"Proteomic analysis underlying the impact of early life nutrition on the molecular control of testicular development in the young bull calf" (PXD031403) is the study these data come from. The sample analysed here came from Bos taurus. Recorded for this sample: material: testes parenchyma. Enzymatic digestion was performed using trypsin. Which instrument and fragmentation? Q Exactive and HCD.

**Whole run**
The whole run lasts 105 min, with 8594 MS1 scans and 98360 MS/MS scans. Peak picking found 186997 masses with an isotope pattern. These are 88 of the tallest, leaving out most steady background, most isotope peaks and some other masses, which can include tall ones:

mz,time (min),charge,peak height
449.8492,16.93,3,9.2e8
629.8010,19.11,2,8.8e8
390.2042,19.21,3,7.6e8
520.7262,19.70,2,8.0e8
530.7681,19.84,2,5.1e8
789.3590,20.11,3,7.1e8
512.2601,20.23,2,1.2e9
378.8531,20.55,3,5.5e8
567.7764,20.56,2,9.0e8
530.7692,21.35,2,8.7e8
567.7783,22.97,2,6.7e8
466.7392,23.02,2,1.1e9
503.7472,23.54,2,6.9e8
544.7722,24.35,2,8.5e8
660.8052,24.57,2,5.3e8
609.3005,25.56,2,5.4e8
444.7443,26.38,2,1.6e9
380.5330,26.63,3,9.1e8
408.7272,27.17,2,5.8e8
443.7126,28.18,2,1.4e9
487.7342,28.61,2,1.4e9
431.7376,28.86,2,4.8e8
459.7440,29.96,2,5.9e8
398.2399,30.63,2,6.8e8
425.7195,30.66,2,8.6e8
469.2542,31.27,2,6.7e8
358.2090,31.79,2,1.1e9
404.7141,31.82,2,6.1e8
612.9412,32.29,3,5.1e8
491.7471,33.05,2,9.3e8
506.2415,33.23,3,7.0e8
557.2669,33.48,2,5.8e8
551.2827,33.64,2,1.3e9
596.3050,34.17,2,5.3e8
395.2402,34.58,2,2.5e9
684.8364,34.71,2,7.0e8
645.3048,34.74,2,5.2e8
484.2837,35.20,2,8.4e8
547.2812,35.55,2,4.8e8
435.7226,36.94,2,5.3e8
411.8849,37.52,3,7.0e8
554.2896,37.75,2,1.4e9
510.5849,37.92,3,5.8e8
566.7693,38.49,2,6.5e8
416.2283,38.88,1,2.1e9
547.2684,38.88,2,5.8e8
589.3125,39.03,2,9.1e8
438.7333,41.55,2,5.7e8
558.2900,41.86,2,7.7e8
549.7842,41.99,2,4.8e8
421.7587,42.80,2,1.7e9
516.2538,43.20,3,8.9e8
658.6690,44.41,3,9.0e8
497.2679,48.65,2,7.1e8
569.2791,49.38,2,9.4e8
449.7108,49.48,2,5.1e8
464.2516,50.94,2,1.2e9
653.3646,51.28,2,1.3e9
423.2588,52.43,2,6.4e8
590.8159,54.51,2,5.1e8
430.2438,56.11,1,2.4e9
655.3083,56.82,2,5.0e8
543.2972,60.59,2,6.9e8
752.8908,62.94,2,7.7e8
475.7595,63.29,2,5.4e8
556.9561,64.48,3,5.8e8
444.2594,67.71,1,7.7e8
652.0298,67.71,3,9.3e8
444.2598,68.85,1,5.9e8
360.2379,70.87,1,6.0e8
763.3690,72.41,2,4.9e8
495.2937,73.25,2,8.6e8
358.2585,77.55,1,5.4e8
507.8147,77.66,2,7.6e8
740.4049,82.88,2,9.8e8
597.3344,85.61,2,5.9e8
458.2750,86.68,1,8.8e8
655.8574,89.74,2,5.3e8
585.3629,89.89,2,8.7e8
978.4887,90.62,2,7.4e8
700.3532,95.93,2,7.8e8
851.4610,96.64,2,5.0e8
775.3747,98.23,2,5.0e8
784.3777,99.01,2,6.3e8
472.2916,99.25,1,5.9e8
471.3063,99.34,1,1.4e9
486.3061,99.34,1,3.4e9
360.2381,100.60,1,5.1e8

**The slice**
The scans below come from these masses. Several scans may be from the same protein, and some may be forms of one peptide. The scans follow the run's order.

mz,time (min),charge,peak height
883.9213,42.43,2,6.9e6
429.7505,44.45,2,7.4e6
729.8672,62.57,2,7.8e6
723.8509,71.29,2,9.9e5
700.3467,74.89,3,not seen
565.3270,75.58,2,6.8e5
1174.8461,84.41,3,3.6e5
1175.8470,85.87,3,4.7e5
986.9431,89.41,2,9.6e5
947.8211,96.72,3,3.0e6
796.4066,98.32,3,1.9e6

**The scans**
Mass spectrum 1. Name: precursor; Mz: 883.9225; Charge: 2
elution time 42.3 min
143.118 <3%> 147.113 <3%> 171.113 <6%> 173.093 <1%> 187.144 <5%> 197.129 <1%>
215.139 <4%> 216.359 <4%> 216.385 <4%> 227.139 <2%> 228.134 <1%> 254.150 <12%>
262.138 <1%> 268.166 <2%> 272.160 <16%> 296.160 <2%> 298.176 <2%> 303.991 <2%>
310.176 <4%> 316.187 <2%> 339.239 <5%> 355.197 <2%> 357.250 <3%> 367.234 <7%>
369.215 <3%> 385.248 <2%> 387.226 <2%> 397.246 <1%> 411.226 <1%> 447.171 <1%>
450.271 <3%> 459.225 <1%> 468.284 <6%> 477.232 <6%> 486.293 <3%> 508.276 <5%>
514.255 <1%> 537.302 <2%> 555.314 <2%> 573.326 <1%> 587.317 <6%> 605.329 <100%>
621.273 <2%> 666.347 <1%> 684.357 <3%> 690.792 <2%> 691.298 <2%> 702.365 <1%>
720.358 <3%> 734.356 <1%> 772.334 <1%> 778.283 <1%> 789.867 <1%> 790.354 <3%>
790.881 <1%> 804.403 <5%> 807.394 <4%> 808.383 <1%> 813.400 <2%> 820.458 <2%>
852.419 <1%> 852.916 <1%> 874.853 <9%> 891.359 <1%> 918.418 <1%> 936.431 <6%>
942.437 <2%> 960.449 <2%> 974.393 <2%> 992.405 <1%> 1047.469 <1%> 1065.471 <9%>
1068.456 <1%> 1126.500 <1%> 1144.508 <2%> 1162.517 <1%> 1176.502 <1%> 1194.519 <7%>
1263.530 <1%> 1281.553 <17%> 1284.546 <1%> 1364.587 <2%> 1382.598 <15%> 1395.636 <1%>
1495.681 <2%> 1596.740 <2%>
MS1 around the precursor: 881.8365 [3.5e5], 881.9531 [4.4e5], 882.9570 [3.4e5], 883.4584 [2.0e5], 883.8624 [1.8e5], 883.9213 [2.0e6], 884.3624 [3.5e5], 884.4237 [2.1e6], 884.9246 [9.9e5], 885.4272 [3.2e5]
Assigned peaks: 143.118: a2 | 147.113: y1 | 171.113: b2 | 173.093: internal-AT | 187.144: internal-TL-CO | 197.129: internal-TL-H2O | 215.139: internal-TL | 254.150: b3-H2O | 272.160: b3 | 296.160: internal-PPT | 298.176: internal-TLT-H2O | 310.176: y2 | 316.187: internal-TLT | 357.250: a4 | 367.234: b4-H2O | 385.248: b4 | 387.226: internal-ATLT | 411.226: y3 | 447.171: internal-TSEE | 459.225: internal-PPTY | 468.284: b5-H2O | 486.293: b5 | 508.276: y4 | 555.314: b6-H2O | 573.326: b6 | 587.317: y5-H2O | 605.329: y5 | 684.357: b7-H2O | 702.365: b7 | 720.358: y6 | 789.867: y14-H2O²⁺ | 790.354: y7-NH3 | 807.394: y7 | 813.400: b8-H2O | 918.418: y8-H2O | 936.431: y8 | 942.437: b9-H2O | 960.449: b9 | 1065.471: y9 | 1144.508: b11-H2O | 1162.517: b11 | 1176.502: y10-H2O | 1194.519: y10 | 1263.530: y11-H2O | 1281.553: y11 | 1364.587: y12-H2O | 1382.598: y12 | 1495.681: y13 | 1596.740: y14
Interpretation: VATLTSEEESDPPTYK
Confidence: confident, 99%

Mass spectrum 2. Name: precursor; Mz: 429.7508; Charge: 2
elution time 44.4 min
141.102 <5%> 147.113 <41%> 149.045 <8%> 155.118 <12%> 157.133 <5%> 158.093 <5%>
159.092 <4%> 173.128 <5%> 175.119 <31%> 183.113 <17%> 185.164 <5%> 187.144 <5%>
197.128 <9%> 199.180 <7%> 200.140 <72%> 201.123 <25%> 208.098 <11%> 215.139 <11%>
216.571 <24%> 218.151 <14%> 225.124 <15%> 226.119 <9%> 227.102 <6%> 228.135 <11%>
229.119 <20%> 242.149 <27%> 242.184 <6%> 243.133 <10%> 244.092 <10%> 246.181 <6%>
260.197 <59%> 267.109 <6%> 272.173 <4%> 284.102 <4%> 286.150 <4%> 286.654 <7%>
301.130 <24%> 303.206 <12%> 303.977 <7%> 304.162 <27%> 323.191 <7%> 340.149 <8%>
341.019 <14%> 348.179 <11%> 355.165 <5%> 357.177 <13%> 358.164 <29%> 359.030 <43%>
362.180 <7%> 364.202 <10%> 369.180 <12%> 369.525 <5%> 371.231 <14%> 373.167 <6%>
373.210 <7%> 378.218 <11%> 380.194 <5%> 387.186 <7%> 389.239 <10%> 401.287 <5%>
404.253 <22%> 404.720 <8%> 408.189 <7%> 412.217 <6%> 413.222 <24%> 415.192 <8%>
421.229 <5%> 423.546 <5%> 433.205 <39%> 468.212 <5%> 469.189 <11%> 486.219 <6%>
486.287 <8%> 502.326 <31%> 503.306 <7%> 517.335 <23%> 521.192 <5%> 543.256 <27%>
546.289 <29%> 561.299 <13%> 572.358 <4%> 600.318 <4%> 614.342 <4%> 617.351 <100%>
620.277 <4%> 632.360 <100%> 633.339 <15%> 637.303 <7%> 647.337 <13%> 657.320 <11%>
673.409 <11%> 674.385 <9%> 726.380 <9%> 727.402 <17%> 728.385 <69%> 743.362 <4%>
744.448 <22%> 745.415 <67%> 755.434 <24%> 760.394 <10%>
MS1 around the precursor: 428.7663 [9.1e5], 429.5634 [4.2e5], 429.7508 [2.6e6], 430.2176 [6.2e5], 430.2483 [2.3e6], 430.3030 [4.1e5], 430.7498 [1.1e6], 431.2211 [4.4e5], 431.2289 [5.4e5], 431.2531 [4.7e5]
Assigned peaks: 147.113: y1 | 225.124: b2-NH3 | 242.149: b2 | 260.197: y2 | 340.149: b3-NH3 | 357.177: b3 | 358.164: internal-DLE | 364.202: y6-H2O²⁺ | 371.231: y3-H2O | 373.210: y6²⁺ | 389.239: y3 | 486.219: internal-QDLE | 502.326: y4 | 617.351: y5 | 727.402: y6-H2O | 728.385: y6-NH3 | 745.415: y6
Interpretation: LQDLELK
Confidence: confident, 99%
Probable co-eluting peptide: YHELPTLEER/3 at m/z 429.55, with 175.119: y1 | 301.130: b2 | 304.162: y2 | 433.205: y3 | 543.256: b4 | 546.289: y4 | 647.337: y5

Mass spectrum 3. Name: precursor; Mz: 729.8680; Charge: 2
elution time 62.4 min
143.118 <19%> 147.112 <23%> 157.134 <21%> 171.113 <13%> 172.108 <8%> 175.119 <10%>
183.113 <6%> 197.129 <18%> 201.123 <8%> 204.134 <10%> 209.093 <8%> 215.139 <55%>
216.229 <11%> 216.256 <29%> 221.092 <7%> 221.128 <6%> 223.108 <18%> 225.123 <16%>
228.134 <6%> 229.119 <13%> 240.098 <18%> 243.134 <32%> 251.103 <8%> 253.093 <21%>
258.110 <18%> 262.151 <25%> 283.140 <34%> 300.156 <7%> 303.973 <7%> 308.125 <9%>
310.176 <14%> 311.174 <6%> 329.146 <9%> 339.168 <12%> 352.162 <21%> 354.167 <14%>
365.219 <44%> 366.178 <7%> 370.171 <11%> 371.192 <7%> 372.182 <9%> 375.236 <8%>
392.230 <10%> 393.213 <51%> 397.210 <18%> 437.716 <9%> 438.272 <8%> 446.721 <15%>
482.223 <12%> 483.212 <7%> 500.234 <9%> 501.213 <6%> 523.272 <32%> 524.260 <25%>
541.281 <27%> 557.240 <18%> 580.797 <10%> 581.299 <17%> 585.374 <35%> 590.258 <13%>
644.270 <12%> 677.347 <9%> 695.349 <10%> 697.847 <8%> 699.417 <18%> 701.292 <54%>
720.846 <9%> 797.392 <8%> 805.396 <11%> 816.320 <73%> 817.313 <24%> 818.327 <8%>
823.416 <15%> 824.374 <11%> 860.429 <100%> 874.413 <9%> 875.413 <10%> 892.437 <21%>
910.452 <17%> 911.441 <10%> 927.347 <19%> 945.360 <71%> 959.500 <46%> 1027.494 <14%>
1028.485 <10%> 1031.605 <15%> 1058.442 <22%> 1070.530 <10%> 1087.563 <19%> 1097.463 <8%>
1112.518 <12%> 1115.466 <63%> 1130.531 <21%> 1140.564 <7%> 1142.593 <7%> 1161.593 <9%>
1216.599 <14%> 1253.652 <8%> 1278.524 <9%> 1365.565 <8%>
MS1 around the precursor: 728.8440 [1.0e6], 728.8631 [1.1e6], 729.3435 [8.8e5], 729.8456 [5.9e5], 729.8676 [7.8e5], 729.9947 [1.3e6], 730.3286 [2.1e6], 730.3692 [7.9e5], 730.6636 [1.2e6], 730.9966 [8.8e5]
Assigned peaks: 175.119: y1 | 215.139: a2 | 225.123: b2-H2O | 243.134: b2 | 262.151: y2 | 354.167: b3-H2O | 371.192: internal-LEQ | 375.236: y3 | 482.223: b4-H2O | 483.212: b4-NH3 | 500.234: b4 | 581.299: b5-H2O | 585.374: y5 | 860.429: y7 | 959.500: y8 | 1070.530: y9-NH3 | 1087.563: y9 | 1216.599: y10
Interpretation: ELEQVC(cam)N(deam)PIISR
Confidence: confident, 99%

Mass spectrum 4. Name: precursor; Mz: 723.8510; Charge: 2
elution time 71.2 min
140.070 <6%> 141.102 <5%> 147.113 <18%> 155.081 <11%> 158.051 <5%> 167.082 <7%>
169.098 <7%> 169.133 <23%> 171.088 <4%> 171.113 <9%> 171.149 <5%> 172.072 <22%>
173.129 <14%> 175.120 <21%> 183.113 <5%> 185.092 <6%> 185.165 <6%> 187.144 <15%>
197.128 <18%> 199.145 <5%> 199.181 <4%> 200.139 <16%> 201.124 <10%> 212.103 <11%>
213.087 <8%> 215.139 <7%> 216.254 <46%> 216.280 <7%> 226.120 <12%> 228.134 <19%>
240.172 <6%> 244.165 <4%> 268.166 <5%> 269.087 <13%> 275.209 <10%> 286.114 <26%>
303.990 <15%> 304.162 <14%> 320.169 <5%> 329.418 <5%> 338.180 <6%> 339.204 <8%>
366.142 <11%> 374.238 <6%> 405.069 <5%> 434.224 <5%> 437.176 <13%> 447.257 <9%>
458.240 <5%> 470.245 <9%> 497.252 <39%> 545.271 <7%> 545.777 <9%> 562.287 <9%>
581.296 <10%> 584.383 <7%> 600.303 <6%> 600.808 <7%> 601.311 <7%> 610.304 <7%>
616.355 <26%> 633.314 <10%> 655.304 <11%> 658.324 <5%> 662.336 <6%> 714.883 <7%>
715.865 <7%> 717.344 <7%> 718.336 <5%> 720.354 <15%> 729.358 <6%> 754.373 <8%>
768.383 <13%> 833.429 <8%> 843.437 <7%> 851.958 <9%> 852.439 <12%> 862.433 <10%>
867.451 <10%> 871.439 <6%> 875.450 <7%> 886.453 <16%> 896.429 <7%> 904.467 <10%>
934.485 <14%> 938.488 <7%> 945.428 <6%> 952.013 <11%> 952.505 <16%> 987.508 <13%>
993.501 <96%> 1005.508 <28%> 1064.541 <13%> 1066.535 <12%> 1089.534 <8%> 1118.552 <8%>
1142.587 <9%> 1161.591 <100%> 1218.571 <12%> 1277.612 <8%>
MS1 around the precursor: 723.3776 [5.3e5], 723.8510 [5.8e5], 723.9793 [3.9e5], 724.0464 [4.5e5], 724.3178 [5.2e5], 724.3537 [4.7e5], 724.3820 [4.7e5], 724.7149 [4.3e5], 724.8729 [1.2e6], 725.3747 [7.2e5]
Assigned peaks: 172.072: b2 | 175.120: y1 | 269.087: b3-NH3 | 286.114: b3 | 320.169: y2-H2O | 338.180: y2 | 339.204: internal-PQI | 366.142: b4-NH3 | 437.176: b5-NH3 | 470.245: internal-PQIM | 497.252: y7²⁺ | 581.296: y9²⁺ | 655.304: y4 | 658.324: y11-NH3²⁺ | 768.383: y5 | 896.429: y6 | 993.501: y7 | 1064.541: y8 | 1161.591: y9
Interpretation: NGNPAPQIMWYR
Confidence: confident, 99%

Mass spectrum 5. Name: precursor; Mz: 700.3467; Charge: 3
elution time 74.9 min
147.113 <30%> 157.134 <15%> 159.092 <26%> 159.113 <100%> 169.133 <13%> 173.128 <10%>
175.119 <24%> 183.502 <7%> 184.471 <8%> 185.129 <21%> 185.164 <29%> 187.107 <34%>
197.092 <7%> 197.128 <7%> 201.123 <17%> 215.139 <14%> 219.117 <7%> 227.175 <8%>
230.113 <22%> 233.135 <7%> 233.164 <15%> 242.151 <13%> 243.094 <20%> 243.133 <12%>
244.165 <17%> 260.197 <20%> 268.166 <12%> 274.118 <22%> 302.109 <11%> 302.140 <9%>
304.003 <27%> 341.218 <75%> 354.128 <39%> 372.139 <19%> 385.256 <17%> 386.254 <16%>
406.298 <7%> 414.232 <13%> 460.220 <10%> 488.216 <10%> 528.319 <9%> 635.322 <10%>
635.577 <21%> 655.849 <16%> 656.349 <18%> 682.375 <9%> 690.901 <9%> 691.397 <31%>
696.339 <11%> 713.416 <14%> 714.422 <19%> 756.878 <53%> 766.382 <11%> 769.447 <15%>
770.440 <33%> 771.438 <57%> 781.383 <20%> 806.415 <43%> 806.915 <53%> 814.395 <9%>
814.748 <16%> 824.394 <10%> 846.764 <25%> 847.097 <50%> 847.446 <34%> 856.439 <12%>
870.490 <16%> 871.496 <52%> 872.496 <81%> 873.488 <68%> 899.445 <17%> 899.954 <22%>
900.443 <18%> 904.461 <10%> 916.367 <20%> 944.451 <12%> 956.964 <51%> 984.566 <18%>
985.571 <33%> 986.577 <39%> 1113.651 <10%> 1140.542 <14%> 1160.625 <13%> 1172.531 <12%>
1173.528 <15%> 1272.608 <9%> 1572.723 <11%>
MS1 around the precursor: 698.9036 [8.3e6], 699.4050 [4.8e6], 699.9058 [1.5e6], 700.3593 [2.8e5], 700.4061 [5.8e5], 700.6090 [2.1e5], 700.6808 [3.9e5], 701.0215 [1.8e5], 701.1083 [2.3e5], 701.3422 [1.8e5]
Assigned peaks: 147.113: y1 | 159.092: imm W | 159.113: a2 | 187.107: b2 | 244.165: y2 | 302.140: b3 | 341.218: y3 | 460.220: a4 | 488.216: b4 | 655.849: y11²⁺ | 656.349: y11²⁺ 13C | 756.878: y13²⁺ | 806.415: y14²⁺ | 806.915: y14²⁺ 13C | 899.445: y15²⁺ | 899.954: y15²⁺ 13C | 956.964: y16²⁺
Interpretation: SVDWVSDWSSRPENIPPK
Confidence: fairly confident, 90%

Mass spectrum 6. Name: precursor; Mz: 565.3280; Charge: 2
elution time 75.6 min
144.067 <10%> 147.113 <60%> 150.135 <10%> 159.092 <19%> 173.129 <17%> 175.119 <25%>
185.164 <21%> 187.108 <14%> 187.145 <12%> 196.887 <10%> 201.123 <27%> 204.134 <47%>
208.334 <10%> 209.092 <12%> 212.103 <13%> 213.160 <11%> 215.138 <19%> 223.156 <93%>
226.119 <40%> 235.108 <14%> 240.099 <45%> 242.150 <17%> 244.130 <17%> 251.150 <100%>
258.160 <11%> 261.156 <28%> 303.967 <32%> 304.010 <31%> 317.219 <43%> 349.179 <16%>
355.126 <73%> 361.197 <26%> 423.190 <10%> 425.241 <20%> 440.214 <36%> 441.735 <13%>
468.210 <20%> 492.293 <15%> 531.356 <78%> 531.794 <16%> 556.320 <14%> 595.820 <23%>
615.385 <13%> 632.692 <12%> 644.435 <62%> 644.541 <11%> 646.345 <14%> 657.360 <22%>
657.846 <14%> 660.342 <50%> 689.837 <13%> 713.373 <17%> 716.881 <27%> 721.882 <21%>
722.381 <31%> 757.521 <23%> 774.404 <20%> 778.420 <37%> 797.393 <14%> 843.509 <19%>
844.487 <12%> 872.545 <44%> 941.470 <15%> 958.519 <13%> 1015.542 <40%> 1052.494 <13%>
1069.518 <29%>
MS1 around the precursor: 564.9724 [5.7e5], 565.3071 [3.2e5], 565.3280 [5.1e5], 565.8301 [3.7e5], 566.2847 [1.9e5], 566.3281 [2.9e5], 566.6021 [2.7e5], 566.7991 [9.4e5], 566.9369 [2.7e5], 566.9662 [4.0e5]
Assigned peaks: 147.113: y1 | 187.108: y2-NH3 | 204.134: y2 | 240.099: b2-H2O | 317.219: y3 | 355.126: b3-H2O | 468.210: b4-H2O | 492.293: y9-NH3²⁺ | 531.356: y5 | 556.320: p-H2O²⁺ | 644.435: y6 | 757.521: y7 | 872.545: y8
Interpretation: EQDLITIIGK
Confidence: confident, 99%

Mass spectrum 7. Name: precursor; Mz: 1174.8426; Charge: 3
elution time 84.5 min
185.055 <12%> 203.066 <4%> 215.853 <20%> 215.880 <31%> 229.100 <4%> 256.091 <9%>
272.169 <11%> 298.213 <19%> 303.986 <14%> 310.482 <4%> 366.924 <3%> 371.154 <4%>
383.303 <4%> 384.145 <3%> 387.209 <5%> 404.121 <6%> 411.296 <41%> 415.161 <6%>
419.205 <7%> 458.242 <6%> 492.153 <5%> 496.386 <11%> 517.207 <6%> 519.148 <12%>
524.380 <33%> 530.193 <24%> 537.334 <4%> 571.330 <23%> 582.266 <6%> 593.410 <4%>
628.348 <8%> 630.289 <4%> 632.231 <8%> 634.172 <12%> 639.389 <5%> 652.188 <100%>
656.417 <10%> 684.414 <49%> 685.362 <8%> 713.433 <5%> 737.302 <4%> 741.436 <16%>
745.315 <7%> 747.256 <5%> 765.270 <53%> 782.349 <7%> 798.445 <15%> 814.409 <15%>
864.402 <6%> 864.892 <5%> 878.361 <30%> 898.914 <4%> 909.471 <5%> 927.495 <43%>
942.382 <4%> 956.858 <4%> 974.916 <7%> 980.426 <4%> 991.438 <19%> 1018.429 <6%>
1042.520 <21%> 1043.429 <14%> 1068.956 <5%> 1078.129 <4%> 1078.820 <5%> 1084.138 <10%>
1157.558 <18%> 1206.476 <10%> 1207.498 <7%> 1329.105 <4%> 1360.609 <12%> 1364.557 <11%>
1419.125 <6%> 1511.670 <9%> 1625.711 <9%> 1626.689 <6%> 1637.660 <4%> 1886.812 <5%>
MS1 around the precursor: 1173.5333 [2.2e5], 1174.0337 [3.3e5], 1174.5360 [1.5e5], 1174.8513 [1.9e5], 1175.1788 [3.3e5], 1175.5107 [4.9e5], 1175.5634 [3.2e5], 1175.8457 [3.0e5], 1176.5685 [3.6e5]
Assigned peaks: 185.055: b2-H2O | 203.066: b2 | 256.091: b3-H2O | 272.169: y2 | 371.154: b4 | 419.205: y3 | 582.266: y4 | 782.349: y6 | 942.382: y7 | 1043.429: y8 | 1206.476: y9 | 1360.609: y24²⁺ | 1364.557: y11 | 1637.660: y14
Interpretation: DSAPMGEDPTLSLHSVTFDSAGTYTC(cam)EAYM(ox)PR
Confidence: fairly confident, 90%

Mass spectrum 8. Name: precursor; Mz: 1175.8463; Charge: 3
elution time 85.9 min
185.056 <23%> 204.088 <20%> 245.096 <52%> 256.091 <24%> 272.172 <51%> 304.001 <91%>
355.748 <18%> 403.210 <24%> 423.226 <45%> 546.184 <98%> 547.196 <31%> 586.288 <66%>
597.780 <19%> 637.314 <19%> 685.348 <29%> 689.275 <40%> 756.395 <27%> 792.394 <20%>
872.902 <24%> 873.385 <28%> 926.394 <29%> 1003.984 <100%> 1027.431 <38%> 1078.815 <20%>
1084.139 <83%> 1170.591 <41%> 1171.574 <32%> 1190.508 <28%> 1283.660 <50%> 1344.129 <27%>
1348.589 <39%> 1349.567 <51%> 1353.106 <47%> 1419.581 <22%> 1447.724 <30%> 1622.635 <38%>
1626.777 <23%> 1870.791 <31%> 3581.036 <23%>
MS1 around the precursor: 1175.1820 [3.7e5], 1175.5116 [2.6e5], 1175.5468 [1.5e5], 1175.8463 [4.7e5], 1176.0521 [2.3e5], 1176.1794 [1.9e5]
Assigned peaks: 185.056: b2-H2O | 256.091: b3-H2O | 272.172: y2 | 403.210: y3 | 546.184: internal-PM(ox)GED | 637.314: y5 | 926.394: y7 | 1027.431: y8 | 1190.508: y9 | 1344.129: y24-NH3²⁺ | 1348.589: y11 | 1419.581: y12
Interpretation: DSAPM(ox)GEDPTLSLHSVTFDSAGTYTC(cam)EAYMPR isolated at M+3
Confidence: tentative, 60%
Close rivals: DSAP(ox)MGEDPTLSLHSVTFDSAGTYTC(cam)EAYMPR isolated at M+3, doubtful, 15%; DSAPMGEDP(ox)TLSLHSVTFDSAGTYTC(cam)EAYMPR isolated at M+3, doubtful, 15%
The doubt is over which residue is modified.

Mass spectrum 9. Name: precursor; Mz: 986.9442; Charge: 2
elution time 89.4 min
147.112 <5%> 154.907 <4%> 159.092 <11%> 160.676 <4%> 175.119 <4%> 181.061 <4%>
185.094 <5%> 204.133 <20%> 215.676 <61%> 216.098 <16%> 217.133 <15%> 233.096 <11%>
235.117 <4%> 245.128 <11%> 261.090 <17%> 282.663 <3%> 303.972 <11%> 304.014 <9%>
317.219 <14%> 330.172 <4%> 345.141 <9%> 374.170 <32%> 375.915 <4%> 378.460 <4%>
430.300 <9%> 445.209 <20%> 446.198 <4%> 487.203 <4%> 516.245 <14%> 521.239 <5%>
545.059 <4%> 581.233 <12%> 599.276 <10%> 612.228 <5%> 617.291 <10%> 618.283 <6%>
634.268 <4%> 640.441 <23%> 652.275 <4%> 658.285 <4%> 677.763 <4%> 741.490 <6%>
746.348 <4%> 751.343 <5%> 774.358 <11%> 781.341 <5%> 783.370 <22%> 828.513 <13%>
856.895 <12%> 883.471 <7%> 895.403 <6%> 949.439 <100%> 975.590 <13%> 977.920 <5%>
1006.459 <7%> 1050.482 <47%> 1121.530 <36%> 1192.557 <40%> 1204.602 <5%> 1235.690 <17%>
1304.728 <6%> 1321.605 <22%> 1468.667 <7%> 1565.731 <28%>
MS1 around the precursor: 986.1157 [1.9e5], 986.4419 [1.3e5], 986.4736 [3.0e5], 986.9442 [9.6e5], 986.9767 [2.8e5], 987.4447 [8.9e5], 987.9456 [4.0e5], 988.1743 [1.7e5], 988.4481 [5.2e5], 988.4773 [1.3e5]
Assigned peaks: no ion series assigned
Interpretation: unknown

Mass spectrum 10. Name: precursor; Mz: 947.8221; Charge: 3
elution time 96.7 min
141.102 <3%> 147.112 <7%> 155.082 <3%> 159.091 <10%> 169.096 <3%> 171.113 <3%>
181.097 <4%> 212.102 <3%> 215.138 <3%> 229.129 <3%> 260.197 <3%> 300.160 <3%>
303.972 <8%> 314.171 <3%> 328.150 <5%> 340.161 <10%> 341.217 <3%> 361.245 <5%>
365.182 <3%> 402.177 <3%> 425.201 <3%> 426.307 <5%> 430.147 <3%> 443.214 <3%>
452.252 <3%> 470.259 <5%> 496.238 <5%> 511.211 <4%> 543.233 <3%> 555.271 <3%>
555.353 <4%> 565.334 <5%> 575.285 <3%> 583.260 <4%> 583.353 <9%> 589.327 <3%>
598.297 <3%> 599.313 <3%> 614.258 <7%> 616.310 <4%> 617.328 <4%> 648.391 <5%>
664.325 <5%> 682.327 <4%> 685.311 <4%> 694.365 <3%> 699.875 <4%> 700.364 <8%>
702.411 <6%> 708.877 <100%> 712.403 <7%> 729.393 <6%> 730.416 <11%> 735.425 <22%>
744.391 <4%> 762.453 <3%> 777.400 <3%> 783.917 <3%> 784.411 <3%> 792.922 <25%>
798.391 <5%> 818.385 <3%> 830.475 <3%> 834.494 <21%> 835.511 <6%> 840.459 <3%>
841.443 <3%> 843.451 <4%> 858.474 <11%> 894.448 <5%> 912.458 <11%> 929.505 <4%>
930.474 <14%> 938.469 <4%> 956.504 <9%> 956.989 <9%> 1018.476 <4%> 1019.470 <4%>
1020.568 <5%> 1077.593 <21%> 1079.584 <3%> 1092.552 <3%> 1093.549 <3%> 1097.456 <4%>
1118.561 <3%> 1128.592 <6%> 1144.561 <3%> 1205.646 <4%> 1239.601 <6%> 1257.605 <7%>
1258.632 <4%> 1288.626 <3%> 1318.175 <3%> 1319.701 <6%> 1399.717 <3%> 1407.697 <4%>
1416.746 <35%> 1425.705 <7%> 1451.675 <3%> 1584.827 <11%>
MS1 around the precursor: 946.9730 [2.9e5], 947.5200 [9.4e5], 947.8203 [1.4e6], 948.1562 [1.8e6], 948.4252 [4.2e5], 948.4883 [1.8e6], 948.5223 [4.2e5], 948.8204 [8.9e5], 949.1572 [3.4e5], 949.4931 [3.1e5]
Assigned peaks: 141.102: internal-PA-CO | 147.112: y1 | 155.082: internal-PG | 159.091: imm W | 169.096: internal-PA | 171.113: internal-LG | 212.102: internal-PGG | 215.138: b2 | 260.197: y2 | 328.150: internal-PTE | 340.161: internal-PGGQ | 361.245: y3 | 402.177: internal-WSQ | 425.201: internal-PTEP | 496.238: internal-PTEPA | 583.260: internal-PGGQGW | 598.297: b5-H2O | 616.310: b5 | 648.391: y6 | 699.875: y14-H2O²⁺ | 700.364: y14-NH3²⁺ | 708.877: y14²⁺ | 729.393: b6 | 735.425: y7 | 744.391: y15²⁺ | 783.917: y16-H2O²⁺ | 784.411: y16-NH3²⁺ | 792.922: y16²⁺ | 834.494: y8 | 843.451: b8 | 912.458: b9-H2O | 930.474: b9 | 956.504: y19²⁺ | 1020.568: y9 | 1077.593: y10 | 1205.646: y11 | 1239.601: b12-H2O | 1257.605: b12 | 1319.701: y13 | 1399.717: y14-NH3 | 1407.697: b14-H2O | 1416.746: y14 | 1425.705: b14 | 1584.827: y16
Interpretation: LTWSQLGGSPTEPAPGGQGWVSSSLTLK
Confidence: confident, 99%

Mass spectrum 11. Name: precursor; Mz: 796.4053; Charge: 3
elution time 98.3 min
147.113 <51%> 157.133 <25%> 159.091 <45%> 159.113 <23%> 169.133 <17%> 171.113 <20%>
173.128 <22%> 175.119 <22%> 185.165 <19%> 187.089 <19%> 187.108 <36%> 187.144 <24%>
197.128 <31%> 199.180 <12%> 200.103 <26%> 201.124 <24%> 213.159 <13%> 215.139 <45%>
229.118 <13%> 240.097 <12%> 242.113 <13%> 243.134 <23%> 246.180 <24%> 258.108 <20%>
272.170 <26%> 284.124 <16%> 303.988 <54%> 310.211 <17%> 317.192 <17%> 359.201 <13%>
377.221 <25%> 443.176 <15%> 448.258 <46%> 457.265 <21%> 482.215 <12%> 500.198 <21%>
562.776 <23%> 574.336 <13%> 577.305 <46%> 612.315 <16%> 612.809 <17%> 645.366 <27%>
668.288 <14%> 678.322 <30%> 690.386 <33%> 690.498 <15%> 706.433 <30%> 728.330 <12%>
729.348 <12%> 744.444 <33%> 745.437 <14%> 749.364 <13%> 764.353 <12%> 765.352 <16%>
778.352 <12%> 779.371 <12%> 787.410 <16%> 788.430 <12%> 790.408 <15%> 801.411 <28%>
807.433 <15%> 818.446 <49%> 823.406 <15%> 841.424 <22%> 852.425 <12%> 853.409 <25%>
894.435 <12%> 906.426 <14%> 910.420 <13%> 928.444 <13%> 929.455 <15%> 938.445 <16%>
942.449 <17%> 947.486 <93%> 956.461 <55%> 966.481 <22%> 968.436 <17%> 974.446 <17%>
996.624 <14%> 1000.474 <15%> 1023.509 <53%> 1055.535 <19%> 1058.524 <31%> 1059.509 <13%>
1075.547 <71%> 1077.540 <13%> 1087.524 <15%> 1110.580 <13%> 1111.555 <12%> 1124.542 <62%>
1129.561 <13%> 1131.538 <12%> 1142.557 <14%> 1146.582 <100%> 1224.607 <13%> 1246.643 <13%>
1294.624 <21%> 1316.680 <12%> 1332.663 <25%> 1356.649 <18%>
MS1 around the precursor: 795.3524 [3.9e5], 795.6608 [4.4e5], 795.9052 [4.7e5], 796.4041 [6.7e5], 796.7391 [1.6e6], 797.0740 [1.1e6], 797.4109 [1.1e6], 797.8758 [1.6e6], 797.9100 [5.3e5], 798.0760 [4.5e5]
Assigned peaks: 147.113: y1 | 159.113: internal-VS-CO | 171.113: internal-VA | 187.108: internal-VS | 187.144: a2 | 197.128: b2-H2O | 200.103: internal-AQ | 215.139: b2 | 240.097: internal-QE-H2O | 243.134: internal-LE | 246.180: y2 | 258.108: internal-QE | 284.124: internal-EGP | 310.211: b3-H2O | 377.221: y3 | 443.176: internal-PTED | 448.258: y4 | 457.265: b4 | 577.305: y5 | 690.386: y6 | 790.408: p-H2O³⁺ | 801.411: y7-NH3 | 818.446: y7 | 841.424: b8 | 938.445: b9-H2O | 947.486: y8 | 956.461: b9 | 1055.535: b10 | 1058.524: y9-NH3 | 1075.547: y9 | 1124.542: b11-H2O | 1129.561: y10-NH3 | 1142.557: b11 | 1146.582: y10
Interpretation: ITLEGPTEDVSVAQEQIEAMVK
Confidence: confident, 99%

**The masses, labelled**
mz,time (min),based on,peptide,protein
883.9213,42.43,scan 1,VATLTSEEESDPPTYK,HDLBP
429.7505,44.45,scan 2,LQDLELK,HDLBP
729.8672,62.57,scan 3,ELEQVC(cam)N(deam)PIISR,HSPA1A (or a close relative)
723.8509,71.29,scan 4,NGNPAPQIMWYR,BCAM
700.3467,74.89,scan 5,SVDWVSDWSSRPENIPPK,BNIP3L
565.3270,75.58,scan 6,EQDLITIIGK,HDLBP
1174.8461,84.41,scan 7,DSAPMGEDPTLSLHSVTFDSAGTYTC(cam)EAYM(ox)PR,BCAM
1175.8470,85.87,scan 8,DSAPM(ox)GEDPTLSLHSVTFDSAGTYTC(cam)EAYMPR isolated at M+3 (site uncertain),BCAM
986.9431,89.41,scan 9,unassigned,-
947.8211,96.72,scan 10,LTWSQLGGSPTEPAPGGQGWVSSSLTLK,BCAM
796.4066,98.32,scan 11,ITLEGPTEDVSVAQEQIEAMVK,HDLBP

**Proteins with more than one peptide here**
- Scans 1, 2, 6 and 11: 4 peptides of Vigilin (HDLBP, A0A3Q1NND0). These scans cover residues 26-41, 173-179, 408-429 and 770-779 of its 1268 residues.
- Scans 4, 7, 8 and 10: 3 peptides of Basal cell adhesion molecule (BCAM, Q9MZ08). These scans cover residues 176-187, 399-430 and 483-510 of its 628 residues.